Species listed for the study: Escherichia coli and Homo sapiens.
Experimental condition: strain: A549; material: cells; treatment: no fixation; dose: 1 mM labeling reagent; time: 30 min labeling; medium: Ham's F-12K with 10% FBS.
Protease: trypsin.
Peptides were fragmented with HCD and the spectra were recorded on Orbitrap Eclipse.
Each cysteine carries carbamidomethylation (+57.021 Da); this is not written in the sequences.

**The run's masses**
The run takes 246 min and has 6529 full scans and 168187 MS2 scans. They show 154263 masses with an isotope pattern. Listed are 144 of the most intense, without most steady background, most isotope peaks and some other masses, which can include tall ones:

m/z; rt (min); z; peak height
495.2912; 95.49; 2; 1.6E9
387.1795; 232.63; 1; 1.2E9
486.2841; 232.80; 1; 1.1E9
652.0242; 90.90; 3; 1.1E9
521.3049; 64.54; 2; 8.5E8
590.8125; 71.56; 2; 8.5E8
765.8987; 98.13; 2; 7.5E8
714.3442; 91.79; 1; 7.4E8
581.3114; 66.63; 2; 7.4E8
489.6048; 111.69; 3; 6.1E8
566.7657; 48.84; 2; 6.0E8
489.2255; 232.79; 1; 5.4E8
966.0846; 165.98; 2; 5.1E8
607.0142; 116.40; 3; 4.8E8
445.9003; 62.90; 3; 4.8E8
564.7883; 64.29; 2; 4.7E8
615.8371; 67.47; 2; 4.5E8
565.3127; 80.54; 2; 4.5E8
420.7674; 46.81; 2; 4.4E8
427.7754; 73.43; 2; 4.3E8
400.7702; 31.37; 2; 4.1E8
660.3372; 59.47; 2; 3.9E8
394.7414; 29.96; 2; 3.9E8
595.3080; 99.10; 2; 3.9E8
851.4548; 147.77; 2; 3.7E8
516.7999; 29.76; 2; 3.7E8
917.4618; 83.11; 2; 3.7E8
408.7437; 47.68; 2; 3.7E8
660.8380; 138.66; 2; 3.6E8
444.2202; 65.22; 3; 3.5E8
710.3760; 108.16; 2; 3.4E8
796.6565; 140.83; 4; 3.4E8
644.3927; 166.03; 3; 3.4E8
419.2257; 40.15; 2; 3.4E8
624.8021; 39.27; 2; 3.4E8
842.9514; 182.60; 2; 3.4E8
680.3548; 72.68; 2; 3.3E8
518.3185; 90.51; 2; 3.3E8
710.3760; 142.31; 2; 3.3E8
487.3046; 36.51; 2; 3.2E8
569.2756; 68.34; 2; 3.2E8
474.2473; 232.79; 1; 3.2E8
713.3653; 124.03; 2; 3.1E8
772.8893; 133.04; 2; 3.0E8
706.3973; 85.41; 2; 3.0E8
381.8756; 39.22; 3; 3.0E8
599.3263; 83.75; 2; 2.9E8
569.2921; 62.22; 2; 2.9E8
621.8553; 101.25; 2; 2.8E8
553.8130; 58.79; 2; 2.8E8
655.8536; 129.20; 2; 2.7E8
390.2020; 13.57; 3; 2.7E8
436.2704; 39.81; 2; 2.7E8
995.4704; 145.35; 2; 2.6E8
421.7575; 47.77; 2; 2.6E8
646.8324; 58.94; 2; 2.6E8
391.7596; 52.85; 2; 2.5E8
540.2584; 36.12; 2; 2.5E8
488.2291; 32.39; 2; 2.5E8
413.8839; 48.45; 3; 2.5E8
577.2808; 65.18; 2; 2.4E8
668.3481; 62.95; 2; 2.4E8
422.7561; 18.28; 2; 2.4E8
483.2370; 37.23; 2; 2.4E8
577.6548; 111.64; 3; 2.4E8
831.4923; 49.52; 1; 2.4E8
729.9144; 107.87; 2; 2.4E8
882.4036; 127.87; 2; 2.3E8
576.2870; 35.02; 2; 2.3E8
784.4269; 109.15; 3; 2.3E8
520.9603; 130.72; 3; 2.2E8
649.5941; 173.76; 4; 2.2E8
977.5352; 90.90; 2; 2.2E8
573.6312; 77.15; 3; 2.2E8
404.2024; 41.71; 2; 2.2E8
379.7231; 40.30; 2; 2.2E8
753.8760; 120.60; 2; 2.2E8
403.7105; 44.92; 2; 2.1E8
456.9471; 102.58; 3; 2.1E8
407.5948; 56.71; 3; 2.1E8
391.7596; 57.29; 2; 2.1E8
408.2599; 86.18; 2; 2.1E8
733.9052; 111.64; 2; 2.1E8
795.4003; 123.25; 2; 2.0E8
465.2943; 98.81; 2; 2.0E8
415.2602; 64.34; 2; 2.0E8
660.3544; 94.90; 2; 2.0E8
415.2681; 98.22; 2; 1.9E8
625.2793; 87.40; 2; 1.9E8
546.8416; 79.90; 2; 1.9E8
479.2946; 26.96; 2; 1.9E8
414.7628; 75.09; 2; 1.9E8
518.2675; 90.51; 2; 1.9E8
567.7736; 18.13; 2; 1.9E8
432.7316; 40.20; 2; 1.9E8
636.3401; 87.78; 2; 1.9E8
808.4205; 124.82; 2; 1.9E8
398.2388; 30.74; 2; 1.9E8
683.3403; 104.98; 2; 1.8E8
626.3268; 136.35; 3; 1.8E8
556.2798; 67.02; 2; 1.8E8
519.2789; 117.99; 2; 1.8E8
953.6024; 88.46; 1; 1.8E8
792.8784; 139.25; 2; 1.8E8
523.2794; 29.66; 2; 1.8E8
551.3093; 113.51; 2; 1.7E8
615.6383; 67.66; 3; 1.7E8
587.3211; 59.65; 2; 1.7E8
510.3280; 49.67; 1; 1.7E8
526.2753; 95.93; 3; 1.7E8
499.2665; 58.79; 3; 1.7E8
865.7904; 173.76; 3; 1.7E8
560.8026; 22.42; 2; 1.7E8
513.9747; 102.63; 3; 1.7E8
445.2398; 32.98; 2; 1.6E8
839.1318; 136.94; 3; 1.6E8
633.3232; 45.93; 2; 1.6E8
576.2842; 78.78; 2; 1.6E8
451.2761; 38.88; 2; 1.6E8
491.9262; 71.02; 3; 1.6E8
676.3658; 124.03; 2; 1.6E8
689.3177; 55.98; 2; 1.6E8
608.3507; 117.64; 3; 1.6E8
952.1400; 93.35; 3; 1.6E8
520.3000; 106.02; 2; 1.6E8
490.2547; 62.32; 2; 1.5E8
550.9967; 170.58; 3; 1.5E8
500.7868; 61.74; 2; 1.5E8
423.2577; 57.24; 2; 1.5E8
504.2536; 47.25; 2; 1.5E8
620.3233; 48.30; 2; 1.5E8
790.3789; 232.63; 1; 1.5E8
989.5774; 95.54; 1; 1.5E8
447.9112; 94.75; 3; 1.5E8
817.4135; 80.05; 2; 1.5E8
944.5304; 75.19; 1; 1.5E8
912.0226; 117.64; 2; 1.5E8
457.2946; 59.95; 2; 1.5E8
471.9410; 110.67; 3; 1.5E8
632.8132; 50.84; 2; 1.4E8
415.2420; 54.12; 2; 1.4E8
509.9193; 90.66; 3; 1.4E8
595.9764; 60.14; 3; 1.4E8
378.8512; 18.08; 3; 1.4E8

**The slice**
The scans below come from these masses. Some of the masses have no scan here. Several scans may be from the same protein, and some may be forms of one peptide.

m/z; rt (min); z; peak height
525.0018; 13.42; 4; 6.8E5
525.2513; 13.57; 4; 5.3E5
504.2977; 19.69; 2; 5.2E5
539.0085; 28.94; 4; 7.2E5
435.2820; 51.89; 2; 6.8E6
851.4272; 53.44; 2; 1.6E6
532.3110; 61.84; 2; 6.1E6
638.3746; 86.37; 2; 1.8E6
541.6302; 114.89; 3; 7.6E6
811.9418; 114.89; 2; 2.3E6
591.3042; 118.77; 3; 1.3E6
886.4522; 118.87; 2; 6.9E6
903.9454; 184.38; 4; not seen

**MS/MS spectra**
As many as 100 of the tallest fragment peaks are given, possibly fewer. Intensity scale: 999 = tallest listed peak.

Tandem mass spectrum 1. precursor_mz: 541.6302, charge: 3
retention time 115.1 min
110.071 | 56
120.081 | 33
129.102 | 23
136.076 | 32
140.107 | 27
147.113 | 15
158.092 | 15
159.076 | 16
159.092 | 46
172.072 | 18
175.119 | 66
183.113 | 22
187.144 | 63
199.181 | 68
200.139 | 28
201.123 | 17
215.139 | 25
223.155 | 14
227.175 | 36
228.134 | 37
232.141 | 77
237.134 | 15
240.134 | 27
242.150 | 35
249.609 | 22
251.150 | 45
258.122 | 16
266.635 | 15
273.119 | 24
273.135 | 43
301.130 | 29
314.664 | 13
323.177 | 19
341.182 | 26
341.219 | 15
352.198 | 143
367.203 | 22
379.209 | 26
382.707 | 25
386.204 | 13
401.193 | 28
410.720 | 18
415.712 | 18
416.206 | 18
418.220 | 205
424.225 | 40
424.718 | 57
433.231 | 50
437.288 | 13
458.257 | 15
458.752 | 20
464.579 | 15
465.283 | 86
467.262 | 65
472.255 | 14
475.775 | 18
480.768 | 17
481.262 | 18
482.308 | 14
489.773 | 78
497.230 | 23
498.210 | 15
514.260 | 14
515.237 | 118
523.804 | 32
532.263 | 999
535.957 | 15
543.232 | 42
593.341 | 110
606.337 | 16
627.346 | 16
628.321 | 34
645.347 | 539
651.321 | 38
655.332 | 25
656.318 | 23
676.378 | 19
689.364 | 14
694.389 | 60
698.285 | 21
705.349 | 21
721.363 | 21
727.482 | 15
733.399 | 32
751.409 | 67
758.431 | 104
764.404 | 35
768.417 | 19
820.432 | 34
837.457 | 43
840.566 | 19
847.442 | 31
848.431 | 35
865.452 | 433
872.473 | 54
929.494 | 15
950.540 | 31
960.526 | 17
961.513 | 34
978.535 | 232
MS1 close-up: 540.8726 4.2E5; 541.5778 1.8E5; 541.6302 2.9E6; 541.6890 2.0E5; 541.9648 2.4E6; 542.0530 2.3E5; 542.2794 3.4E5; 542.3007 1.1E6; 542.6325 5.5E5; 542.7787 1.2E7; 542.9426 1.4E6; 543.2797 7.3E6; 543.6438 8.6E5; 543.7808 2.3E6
Proposed sequence: TLHLQTGNLLNWGR (99%)
Protein: Glutamate--cysteine ligase regulatory subunit (GCLM, P48507)
Fragment assignments: 110.071: imm(H), 158.092: y1-NH3, 159.076: internal TG, 159.092: imm(W), 172.072: internal GN, 175.119: y1, 187.144: a2, 199.181: internal LL-CO, 200.139: internal NL-CO, 215.139: b2, 223.155: internal LH-CO, 227.175: internal LL, 228.134: internal NL, 232.141: y2, 242.150: internal LQ, 251.150: internal LH, 258.122: y4-NH3++, 266.635: y4++, 273.119: internal TGN, 273.135: internal NW-CO, 301.130: internal NW, 314.664: y5-NH3++, 323.177: y5++, 341.219: internal NLL, 352.198: b3, 367.203: b7-H2O++, 379.209: internal HLQ, 386.204: internal TGNL, 401.193: y3-NH3, 418.220: y3, 424.225: b8-H2O++, 424.718: b8-NH3++, 433.231: b8++, 437.288: a4, 465.283: b4, 480.768: b9-H2O++, 481.262: b9-NH3++, 489.773: b9++, 515.237: y4-NH3, 532.263: y4, 535.957: parent-NH3+++, 593.341: b5, 627.346: y11-H2O++, 628.321: y5-NH3, 645.347: y5, 676.378: b6-H2O, 694.389: b6, 733.399: b7-H2O, 751.409: b7, 758.431: y6, 837.457: a8, 847.442: b8-H2O, 848.431: b8-NH3, 865.452: b8, 872.473: y7, 929.494: y8, 950.540: a9, 960.526: b9-H2O, 961.513: b9-NH3, 978.535: b9

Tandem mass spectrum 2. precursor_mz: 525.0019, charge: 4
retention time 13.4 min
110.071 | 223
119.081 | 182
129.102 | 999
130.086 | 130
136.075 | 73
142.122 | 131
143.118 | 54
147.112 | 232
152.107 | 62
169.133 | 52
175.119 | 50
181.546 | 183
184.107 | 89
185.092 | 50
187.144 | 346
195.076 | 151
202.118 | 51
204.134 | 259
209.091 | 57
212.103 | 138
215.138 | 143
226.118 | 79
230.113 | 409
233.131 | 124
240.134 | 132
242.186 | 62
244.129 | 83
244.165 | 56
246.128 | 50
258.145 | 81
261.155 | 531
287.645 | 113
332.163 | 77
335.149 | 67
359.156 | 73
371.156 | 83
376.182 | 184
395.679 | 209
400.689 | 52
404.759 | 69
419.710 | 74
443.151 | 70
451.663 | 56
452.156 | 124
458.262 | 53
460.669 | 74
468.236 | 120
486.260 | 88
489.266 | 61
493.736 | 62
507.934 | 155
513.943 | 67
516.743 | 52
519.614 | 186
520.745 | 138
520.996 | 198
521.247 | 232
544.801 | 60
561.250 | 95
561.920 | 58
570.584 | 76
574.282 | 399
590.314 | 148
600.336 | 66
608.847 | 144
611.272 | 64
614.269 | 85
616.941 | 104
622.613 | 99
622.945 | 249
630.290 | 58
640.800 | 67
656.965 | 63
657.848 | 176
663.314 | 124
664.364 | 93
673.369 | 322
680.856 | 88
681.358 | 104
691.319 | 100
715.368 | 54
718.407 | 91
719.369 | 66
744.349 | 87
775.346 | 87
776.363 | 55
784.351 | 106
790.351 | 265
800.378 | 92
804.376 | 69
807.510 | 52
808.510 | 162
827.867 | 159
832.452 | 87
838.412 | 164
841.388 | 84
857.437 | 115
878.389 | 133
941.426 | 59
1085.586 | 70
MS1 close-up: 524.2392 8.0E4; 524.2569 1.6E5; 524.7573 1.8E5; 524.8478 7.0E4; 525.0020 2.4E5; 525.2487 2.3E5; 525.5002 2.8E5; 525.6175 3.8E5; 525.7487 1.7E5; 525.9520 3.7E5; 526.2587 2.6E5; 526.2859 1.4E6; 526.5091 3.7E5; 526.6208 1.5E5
Proposed sequence: KKCPSTHSEELHDCIQK (90%)
Protein: Glutamate--cysteine ligase regulatory subunit (GCLM, P48507)
Fragment assignments: 110.071: imm(H), 129.102: b2++, 130.086: y1-NH3, 147.112: y1, 258.145: y2-NH3, 332.163: y5++, 400.689: y6++, 520.745: parent-NH3++++, 520.996: parent-NH3++++ iso1, 521.247: parent-NH3++++ iso2, 570.584: b14+++, 614.269: y15+++, 640.800: b11-NH3++, 656.965: y16+++, 663.314: y5, 775.346: b13++, 800.378: y6

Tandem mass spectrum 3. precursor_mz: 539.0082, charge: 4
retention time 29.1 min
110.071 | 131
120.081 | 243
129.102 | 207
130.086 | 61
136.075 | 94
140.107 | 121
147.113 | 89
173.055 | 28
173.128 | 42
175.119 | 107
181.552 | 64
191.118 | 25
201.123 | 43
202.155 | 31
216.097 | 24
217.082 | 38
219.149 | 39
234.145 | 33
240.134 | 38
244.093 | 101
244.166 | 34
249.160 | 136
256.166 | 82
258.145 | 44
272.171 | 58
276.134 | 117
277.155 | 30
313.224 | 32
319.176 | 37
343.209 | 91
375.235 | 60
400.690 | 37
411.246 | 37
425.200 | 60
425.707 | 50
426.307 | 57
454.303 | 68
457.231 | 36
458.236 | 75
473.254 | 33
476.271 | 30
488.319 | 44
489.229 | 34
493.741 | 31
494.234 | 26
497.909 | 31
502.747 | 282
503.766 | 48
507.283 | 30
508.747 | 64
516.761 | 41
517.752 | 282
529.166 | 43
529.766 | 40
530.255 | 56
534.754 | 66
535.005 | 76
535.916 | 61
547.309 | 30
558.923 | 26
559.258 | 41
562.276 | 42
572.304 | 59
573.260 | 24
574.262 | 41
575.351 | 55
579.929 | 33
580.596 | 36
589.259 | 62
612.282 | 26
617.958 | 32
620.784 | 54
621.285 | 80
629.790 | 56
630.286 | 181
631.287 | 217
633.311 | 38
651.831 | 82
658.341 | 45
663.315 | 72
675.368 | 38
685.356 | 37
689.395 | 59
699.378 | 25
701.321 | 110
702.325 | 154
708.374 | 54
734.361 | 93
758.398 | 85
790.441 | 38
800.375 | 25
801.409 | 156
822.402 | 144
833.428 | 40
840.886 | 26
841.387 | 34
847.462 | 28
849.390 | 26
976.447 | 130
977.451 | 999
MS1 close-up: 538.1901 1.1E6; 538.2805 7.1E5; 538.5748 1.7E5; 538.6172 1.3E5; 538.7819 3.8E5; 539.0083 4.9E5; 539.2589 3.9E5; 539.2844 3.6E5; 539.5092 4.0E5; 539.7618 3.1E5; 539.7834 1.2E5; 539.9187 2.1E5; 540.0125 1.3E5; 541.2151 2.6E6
Proposed sequence: K(prop)KCPSTHSEELHDCIQK (30%) or KK(prop)CPSTHSEELHDCIQK (5%)
Protein: Glutamate--cysteine ligase regulatory subunit (GCLM, P48507), if the peptide is right
Fragment assignments (best match): 110.071: imm(H), 129.102: y1-H2O, 130.086: y1-NH3, 147.113: y1, 258.145: y2-NH3, 313.224: b2, 400.690: y6++, 457.231: y7++, 473.254: b3, 534.754: parent-NH3++++, 535.005: parent-NH3++++ iso1, 535.916: b13+++, 589.259: b14+++, 620.784: b10++, 621.285: b10++ iso1, 629.790: y10++, 663.315: y5, 800.375: y6, 840.886: y14++, 841.387: y14++ iso1

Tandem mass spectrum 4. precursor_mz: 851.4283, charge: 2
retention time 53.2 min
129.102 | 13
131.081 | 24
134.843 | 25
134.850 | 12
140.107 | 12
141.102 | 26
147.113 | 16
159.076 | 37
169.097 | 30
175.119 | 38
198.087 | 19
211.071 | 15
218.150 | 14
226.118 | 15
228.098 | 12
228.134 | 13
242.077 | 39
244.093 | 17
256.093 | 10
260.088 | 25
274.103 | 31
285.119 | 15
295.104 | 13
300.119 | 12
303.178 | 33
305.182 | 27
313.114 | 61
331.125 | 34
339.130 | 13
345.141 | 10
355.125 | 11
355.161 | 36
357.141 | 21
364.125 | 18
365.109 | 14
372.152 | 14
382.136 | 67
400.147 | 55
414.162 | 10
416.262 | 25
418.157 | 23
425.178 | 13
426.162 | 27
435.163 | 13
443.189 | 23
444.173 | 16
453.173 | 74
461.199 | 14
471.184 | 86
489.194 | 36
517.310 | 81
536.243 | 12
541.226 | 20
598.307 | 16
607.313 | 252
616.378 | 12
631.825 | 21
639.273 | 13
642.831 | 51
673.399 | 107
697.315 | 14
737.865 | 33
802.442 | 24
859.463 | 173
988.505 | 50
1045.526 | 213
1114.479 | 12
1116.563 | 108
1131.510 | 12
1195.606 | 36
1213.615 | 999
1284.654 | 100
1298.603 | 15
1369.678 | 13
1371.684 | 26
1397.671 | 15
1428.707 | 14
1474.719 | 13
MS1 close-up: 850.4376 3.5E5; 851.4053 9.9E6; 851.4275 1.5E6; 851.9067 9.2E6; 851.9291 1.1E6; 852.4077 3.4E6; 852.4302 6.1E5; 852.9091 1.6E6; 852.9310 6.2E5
Proposed sequence: INPDEREEMK(prop)VSAK (40%)
Protein: Glutamate--cysteine ligase regulatory subunit (GCLM, P48507), if the peptide is right
Fragment assignments: 129.102: y1-H2O, 147.113: y1, 218.150: y2, 228.134: b2, 305.182: y3, 631.825: y10++, 737.865: y12++, 1114.479: b9, 1116.563: y9-NH3, 1298.603: b10, 1369.678: a11, 1397.671: b11, 1474.719: y12

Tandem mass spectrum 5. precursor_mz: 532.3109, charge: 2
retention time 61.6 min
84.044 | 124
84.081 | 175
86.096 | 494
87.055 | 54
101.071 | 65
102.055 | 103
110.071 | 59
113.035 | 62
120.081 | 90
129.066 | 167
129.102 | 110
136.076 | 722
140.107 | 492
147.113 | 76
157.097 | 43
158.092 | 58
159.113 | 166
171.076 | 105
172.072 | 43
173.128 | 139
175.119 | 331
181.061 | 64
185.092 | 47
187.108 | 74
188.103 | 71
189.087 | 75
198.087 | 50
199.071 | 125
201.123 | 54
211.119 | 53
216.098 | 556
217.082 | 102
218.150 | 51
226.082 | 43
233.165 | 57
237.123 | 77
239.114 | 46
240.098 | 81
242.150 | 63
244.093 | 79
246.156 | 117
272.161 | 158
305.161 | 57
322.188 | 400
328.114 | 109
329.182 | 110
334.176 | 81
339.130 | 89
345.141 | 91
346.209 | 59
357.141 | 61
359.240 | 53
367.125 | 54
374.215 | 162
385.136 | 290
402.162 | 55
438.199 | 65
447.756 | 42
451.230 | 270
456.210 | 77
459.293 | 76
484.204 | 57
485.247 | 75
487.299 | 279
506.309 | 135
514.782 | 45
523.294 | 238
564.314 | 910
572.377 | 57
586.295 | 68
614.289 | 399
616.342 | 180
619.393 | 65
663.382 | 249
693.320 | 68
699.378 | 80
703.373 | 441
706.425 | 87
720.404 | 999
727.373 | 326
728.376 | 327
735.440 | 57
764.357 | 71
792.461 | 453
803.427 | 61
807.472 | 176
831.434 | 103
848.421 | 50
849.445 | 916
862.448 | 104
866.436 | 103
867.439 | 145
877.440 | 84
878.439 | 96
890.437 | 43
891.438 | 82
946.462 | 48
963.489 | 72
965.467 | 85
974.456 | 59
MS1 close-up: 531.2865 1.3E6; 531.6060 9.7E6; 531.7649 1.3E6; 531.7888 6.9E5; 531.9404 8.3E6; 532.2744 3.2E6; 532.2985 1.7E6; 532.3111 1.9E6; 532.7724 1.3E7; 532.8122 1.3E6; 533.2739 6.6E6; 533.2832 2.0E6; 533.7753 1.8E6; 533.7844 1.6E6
Proposed sequence: SK(prop)GYILQAK (40%)
Protein: Glutamate--cysteine ligase regulatory subunit (GCLM, P48507), if the peptide is right
Fragment assignments: 84.044: imm(Q-NH3), 84.081: imm(K-NH3), 86.096: imm(L/I), 101.071: imm(Q), 129.102: y1-H2O, 136.076: imm(Y), 147.113: y1, 201.123: y2-NH3, 218.150: y2, 272.161: b2, 329.182: b3, 346.209: y3, 459.293: y4, 572.377: y5, 735.440: y6, 792.461: y7

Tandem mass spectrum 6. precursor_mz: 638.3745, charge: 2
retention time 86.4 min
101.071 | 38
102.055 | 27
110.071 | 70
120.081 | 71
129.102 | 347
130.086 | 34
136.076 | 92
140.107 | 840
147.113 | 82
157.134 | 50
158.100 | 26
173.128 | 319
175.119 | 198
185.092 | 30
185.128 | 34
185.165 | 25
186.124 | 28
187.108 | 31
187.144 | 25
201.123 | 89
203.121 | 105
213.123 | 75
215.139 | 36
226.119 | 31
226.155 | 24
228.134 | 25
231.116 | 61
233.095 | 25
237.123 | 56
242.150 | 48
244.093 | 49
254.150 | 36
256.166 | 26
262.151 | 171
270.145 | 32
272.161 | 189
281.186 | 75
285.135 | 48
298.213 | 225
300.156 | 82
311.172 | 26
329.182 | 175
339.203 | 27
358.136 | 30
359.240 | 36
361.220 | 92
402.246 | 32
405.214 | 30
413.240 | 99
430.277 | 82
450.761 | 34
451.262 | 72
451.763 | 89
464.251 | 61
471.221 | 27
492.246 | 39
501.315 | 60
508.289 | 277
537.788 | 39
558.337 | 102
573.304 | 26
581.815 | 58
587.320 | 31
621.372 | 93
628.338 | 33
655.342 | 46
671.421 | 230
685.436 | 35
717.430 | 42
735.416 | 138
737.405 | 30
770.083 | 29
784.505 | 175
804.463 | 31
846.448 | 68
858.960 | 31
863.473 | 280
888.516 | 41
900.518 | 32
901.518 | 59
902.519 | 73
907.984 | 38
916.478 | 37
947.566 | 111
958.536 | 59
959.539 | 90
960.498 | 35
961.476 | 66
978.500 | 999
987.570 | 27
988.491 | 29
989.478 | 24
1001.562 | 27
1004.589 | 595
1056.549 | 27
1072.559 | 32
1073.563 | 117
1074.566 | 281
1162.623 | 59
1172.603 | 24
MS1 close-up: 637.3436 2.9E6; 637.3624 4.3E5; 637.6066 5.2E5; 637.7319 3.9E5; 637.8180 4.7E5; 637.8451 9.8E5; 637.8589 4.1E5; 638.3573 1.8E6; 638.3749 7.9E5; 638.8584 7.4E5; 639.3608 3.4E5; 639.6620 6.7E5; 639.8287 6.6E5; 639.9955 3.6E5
Proposed sequence: SK(prop)GYILQAK(prop)R (90%)
Protein: Glutamate--cysteine ligase regulatory subunit (GCLM, P48507)
Fragment assignments: 101.071: imm(Q), 136.076: imm(Y), 175.119: y1, 254.150: b2-H2O, 272.161: b2, 311.172: b3-H2O, 329.182: b3, 359.240: y2, 405.214: internal K(prop)GY, 430.277: y3, 464.251: a4, 492.246: b4, 558.337: y4, 587.320: b5-H2O, 671.421: y5, 784.505: y6, 947.566: y7, 987.570: y8-NH3, 1004.589: y8

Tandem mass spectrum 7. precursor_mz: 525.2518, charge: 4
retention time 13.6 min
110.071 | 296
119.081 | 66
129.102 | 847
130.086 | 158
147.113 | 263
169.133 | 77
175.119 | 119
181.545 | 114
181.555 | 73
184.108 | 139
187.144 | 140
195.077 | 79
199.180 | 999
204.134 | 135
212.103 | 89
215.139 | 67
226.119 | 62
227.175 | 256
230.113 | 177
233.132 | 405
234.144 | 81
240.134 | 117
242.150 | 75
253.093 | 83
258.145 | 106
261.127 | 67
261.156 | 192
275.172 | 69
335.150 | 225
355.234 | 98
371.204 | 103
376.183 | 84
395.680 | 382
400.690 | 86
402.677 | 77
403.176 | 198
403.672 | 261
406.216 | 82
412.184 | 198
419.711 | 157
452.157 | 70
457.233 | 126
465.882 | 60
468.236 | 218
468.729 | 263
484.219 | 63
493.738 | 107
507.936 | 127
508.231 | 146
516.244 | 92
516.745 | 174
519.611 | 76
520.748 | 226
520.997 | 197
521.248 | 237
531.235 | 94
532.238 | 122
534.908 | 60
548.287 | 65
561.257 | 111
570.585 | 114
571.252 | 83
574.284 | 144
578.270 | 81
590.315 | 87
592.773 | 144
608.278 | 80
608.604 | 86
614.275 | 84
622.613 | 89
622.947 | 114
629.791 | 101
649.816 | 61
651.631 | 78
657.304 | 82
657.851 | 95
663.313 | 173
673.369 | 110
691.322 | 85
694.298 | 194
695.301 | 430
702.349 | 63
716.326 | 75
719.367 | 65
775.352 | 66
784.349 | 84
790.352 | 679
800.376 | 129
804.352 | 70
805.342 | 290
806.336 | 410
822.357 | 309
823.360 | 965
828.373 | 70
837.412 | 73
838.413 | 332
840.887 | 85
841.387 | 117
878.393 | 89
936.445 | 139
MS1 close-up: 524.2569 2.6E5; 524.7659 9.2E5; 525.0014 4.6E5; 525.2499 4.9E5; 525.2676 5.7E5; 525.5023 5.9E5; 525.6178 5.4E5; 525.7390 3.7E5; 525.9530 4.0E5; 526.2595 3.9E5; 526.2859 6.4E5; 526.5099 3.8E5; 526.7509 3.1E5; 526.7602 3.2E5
Proposed sequence: KKCPSTHSEELHDCIQK as its M+1 isotope (99%)
Protein: Glutamate--cysteine ligase regulatory subunit (GCLM, P48507)
Fragment assignments: 110.071: imm(H), 129.102: b2++, 130.086: y1-NH3, 147.113: y1, 258.145: y2-NH3, 275.172: y2, 400.690: y6++, 457.233: y7++, 465.882: y11+++, 520.748: parent-NH3++++, 520.997: parent-NH3++++ iso1, 521.248: parent-NH3++++ iso2, 548.287: y4, 570.585: b14+++, 592.773: b10++, 608.278: b15+++, 614.275: y15+++, 629.791: y10++, 663.313: y5, 775.352: b13++, 800.376: y6, 840.887: y14++, 841.387: y14++ iso1

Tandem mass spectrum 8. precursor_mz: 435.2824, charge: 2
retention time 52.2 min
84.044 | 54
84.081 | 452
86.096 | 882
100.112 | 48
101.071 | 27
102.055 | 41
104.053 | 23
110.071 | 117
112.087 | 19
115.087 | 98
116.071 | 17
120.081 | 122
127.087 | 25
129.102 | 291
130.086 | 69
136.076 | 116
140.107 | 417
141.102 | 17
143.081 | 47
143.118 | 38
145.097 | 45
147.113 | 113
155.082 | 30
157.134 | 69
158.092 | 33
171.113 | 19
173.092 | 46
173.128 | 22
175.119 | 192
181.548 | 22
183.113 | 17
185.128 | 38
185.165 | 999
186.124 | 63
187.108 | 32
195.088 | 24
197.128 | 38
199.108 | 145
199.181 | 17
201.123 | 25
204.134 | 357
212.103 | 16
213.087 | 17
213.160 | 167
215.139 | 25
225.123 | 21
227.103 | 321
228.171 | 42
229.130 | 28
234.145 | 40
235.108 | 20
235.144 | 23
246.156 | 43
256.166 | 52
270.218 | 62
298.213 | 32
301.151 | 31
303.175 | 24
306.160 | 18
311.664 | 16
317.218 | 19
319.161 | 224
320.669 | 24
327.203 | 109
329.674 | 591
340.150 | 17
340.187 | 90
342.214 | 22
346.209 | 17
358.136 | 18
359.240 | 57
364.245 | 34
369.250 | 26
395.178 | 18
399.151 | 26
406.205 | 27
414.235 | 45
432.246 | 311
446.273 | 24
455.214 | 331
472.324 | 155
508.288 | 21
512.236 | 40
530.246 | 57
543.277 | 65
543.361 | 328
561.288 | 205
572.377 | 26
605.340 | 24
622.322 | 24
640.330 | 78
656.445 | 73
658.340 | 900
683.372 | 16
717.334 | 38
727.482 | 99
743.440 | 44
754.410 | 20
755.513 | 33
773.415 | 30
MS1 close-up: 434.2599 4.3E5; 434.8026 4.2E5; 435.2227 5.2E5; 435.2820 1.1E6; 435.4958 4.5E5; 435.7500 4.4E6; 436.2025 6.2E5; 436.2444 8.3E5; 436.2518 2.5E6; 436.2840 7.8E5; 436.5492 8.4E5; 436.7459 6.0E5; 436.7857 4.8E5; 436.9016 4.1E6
Proposed sequence: AAK(prop)ALLAR (75%)
Protein: Glutamate--cysteine ligase regulatory subunit (GCLM, P48507), if the peptide is right
Fragment assignments: 86.096: imm(L/I), 112.087: imm(R-NH3), 115.087: a2, 143.081: b2, 158.092: y1-NH3, 175.119: y1, 229.130: y2-NH3, 246.156: y2, 256.166: b5++, 298.213: internal ALL, 327.203: b3, 342.214: y3-NH3, 359.240: y3, 364.245: y6++, 369.250: internal K(prop)AL, 472.324: y4, 543.361: y5, 727.482: y6

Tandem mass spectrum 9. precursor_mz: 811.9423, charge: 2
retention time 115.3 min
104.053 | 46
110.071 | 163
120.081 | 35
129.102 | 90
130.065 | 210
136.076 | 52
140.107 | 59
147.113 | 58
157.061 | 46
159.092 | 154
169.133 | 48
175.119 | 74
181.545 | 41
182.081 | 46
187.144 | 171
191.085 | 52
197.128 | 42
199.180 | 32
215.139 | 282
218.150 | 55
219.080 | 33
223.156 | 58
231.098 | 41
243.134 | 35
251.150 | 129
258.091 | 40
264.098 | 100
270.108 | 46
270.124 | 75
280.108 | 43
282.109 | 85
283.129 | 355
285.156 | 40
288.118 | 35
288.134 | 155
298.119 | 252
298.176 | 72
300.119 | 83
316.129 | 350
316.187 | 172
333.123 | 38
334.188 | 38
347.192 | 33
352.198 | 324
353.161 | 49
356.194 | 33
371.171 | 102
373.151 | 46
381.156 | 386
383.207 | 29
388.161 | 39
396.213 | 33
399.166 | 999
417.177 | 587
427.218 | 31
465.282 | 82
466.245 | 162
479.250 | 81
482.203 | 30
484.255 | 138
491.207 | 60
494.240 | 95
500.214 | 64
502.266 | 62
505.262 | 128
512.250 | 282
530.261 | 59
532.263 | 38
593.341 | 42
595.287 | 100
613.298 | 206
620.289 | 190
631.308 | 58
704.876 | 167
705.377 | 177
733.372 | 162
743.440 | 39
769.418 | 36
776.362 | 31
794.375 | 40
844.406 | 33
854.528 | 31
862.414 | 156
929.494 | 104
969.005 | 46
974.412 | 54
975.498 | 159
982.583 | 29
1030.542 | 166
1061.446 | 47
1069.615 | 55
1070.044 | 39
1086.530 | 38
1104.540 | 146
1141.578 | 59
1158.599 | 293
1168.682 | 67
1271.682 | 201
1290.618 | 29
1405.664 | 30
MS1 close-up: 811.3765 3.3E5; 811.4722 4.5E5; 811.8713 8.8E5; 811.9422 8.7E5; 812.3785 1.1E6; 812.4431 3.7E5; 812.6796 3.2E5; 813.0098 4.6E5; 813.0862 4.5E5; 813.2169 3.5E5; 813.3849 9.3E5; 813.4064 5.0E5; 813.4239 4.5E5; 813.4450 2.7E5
The same neutral mass as scan 1, at another charge and at about the same time. The peaks in common include that scan's b2, b3, b4, b5, y1, y4 and y8.
Proposed sequence: TLHLQTGNLLNWGR (99%)
Protein: Glutamate--cysteine ligase regulatory subunit (GCLM, P48507)
Fragment assignments: 110.071: imm(H), 159.092: imm(W), 175.119: y1, 187.144: a2, 197.128: b2-H2O, 215.139: b2, 285.156: internal GNL, 334.188: b3-H2O, 352.198: b3, 465.282: b4, 532.263: y4, 593.341: b5, 704.876: y12++, 705.377: y12++ iso1, 929.494: y8, 1030.542: y9, 1141.578: y10-NH3, 1158.599: y10, 1271.682: y11

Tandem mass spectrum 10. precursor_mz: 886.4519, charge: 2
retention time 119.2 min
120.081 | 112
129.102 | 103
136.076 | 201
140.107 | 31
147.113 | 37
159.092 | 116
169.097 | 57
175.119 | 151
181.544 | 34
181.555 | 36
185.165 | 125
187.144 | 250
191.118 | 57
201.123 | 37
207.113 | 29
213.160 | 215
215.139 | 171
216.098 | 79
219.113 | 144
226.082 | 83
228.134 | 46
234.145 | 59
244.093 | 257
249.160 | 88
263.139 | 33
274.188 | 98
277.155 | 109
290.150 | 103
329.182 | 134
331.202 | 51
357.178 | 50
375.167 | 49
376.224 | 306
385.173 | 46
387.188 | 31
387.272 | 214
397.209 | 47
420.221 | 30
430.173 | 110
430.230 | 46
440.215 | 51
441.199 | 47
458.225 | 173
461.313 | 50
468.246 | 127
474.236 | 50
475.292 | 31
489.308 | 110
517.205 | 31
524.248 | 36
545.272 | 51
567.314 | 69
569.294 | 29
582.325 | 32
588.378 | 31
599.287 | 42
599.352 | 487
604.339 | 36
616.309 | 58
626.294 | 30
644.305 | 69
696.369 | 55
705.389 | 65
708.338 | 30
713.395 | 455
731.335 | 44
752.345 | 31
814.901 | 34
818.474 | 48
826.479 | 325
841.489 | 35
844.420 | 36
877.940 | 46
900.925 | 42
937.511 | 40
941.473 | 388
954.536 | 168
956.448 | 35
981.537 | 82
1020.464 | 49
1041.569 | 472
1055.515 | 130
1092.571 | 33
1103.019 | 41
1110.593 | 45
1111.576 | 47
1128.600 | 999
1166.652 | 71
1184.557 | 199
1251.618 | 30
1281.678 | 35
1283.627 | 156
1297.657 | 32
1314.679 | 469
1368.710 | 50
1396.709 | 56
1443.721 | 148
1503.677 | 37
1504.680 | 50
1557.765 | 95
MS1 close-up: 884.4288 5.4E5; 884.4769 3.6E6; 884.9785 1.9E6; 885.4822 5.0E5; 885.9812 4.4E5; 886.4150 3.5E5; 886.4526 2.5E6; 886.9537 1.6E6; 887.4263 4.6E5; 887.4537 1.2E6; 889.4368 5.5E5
Proposed sequence: TLNEWSSQINPDLVR (99%)
Protein: Glutamate--cysteine ligase regulatory subunit (GCLM, P48507)
Fragment assignments: 159.092: imm(W), 175.119: y1, 187.144: a2, 215.139: b2, 216.098: internal SQ, 226.082: internal NE-H2O, 228.134: internal LN, 244.093: internal NE, 274.188: y2, 329.182: b3, 357.178: internal LNE, 387.272: y3, 430.173: internal NEW, 430.230: a4, 440.215: b4-H2O, 441.199: b4-NH3, 458.225: b4, 517.205: internal NEWS, 582.325: y5-NH3, 599.352: y5, 616.309: a5, 626.294: b5-H2O, 644.305: b5, 696.369: y6-NH3, 713.395: y6, 731.335: b6, 826.479: y7, 877.940: parent-NH3++, 937.511: y8-NH3, 954.536: y8, 1041.569: y9, 1110.593: y10-H2O, 1111.576: y10-NH3, 1128.600: y10, 1297.657: y11-NH3, 1314.679: y11, 1443.721: y12, 1557.765: y13
Probably co-isolated: LVYLVENPGGYVAYSK [z=2] - 147.113: y1, 213.160: b2, 234.145: y2, 376.224: b3, 397.209: y3, 468.246: y4, 489.308: b4, 567.314: y5, 588.378: b5, 844.420: y8, 941.473: y9, 1055.515: y10, 1184.557: y11, 1283.627: y12, 1396.709: y13

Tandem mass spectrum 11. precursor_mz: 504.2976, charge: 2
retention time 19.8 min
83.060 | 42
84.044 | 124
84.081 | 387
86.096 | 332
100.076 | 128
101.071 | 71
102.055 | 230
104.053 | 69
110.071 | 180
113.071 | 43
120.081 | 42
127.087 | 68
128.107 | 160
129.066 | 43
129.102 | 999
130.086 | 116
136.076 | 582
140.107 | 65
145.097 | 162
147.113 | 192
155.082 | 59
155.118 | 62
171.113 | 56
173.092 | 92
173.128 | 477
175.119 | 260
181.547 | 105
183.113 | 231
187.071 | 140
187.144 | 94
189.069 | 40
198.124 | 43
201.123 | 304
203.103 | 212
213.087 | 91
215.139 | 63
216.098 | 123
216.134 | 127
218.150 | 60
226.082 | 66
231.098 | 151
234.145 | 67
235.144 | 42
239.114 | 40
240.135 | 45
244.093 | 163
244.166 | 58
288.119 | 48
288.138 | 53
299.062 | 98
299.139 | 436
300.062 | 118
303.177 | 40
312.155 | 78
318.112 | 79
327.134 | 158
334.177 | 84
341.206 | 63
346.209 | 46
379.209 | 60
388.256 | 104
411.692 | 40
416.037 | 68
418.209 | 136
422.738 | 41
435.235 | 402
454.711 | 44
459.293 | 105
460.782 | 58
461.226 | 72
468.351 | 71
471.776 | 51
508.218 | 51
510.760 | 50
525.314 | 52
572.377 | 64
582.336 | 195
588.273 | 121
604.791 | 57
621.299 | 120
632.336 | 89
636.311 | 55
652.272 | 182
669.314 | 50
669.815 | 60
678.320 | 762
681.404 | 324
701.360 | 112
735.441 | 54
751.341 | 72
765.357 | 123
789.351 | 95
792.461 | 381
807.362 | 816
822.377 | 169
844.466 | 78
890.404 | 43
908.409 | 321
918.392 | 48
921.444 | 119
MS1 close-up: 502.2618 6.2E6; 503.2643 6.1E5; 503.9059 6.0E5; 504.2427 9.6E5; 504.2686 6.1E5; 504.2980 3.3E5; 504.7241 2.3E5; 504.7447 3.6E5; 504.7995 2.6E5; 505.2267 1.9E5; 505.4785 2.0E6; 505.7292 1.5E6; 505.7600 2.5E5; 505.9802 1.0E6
Proposed sequence: SKGYILQAK (99%)
Protein: Glutamate--cysteine ligase regulatory subunit (GCLM, P48507)
Fragment assignments: 84.044: imm(Q-NH3), 84.081: imm(K-NH3), 86.096: imm(L/I), 101.071: imm(Q), 129.102: y1-H2O, 130.086: y1-NH3, 136.076: imm(Y), 147.113: y1, 198.124: b2-H2O, 201.123: y2-NH3, 216.134: b2, 218.150: y2, 346.209: y3, 418.209: b4-H2O, 459.293: y4, 460.782: y8++, 572.377: y5, 735.441: y6, 792.461: y7
Probably co-isolated: ATEGMVVADKNCSK [z=3] - 173.092: b2, 234.145: y2, 508.218: y4, 636.311: y5, 751.341: y6, 822.377: y7, 921.444: y8

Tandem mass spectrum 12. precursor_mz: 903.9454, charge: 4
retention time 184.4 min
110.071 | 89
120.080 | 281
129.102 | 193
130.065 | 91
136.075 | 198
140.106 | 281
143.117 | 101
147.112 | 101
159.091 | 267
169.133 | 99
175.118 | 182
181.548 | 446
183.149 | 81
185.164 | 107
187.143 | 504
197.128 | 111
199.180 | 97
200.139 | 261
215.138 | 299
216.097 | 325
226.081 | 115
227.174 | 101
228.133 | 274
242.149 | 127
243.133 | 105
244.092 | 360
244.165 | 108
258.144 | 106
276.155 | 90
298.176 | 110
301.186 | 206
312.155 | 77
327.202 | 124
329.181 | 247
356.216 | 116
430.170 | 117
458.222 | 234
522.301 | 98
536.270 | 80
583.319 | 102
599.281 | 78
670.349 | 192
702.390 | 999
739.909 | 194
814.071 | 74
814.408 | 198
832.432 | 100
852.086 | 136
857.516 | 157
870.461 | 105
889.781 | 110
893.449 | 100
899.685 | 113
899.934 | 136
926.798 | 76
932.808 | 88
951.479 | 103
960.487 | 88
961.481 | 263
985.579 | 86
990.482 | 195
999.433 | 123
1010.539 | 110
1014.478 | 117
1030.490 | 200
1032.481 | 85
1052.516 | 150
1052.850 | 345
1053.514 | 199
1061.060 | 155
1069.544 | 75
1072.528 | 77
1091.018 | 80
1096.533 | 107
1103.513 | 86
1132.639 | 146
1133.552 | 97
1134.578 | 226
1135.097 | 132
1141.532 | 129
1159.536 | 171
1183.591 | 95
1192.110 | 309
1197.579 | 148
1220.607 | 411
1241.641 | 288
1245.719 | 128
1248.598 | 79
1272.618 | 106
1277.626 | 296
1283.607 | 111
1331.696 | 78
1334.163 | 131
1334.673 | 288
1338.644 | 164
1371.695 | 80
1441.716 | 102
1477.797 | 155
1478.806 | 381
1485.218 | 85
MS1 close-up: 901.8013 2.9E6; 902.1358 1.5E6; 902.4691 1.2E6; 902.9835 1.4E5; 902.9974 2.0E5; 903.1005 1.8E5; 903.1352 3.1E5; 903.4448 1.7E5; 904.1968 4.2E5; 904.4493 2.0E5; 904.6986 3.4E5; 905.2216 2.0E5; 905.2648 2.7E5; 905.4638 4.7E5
Against scan 10, this peptide measures about 1840.86 Da heavier. Recurring here: scan 10's b2, b3 and b4.
Proposed sequence: TLNEWSSQINPDLVREFPDVLECTVSHAVEK (99%)
Protein: Glutamate--cysteine ligase regulatory subunit (GCLM, P48507)
Fragment assignments: 110.071: imm(H), 120.080: imm(F), 129.102: y1-H2O, 147.112: y1, 159.091: imm(W), 187.143: a2, 197.128: b2-H2O, 215.138: b2, 258.144: y2-H2O, 276.155: y2, 301.186: a3, 312.155: b3-NH3, 329.181: b3, 430.170: internal NEW, 458.222: b4, 583.319: y5, 670.349: y6, 814.071: y21+++, 814.408: y21+++ iso1, 852.086: y22+++, 870.461: y8, 889.781: y23+++, 899.685: parent-NH3++++, 899.934: parent-NH3++++ iso1, 961.481: y25+++, 990.482: y26+++, 1030.490: y9, 1052.516: y27+++, 1052.850: y27+++ iso1, 1133.552: y29+++, 1141.532: y10-H2O, 1159.536: y10, 1220.607: y21++, 1272.618: y11, 1277.626: y22++, 1283.607: b22-NH3++, 1334.163: y23++, 1334.673: y23++ iso1, 1371.695: y12, 1441.716: y25++, 1485.218: y26++

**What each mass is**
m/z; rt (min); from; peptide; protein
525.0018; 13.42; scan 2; KKCPSTHSEELHDCIQK; GCLM
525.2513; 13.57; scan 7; KKCPSTHSEELHDCIQK as its M+1 isotope; GCLM
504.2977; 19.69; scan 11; SKGYILQAK; GCLM
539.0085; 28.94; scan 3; K(prop)KCPSTHSEELHDCIQK (only a guess); GCLM, if the peptide is right
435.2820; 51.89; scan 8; AAK(prop)ALLAR (uncertain); GCLM, if the peptide is right
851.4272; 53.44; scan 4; INPDEREEMK(prop)VSAK (only a guess); GCLM, if the peptide is right
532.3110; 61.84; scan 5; SK(prop)GYILQAK (only a guess); GCLM, if the peptide is right
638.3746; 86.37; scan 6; SK(prop)GYILQAK(prop)R; GCLM
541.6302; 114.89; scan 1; TLHLQTGNLLNWGR; GCLM
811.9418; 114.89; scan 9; TLHLQTGNLLNWGR; GCLM
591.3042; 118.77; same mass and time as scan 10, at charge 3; TLNEWSSQINPDLVR; GCLM
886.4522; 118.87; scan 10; TLNEWSSQINPDLVR; GCLM
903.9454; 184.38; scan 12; TLNEWSSQINPDLVREFPDVLECTVSHAVEK; GCLM

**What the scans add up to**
- Scans 1, 2, 6, 7, 9, 10, 11 and 12: 6 peptides of Glutamate--cysteine ligase regulatory subunit (GCLM, P48507). These scans cover residues 17-30, 33-80 and 262-271 of its 274 residues. Scans 3, 4, 5 and 8 may belong here too.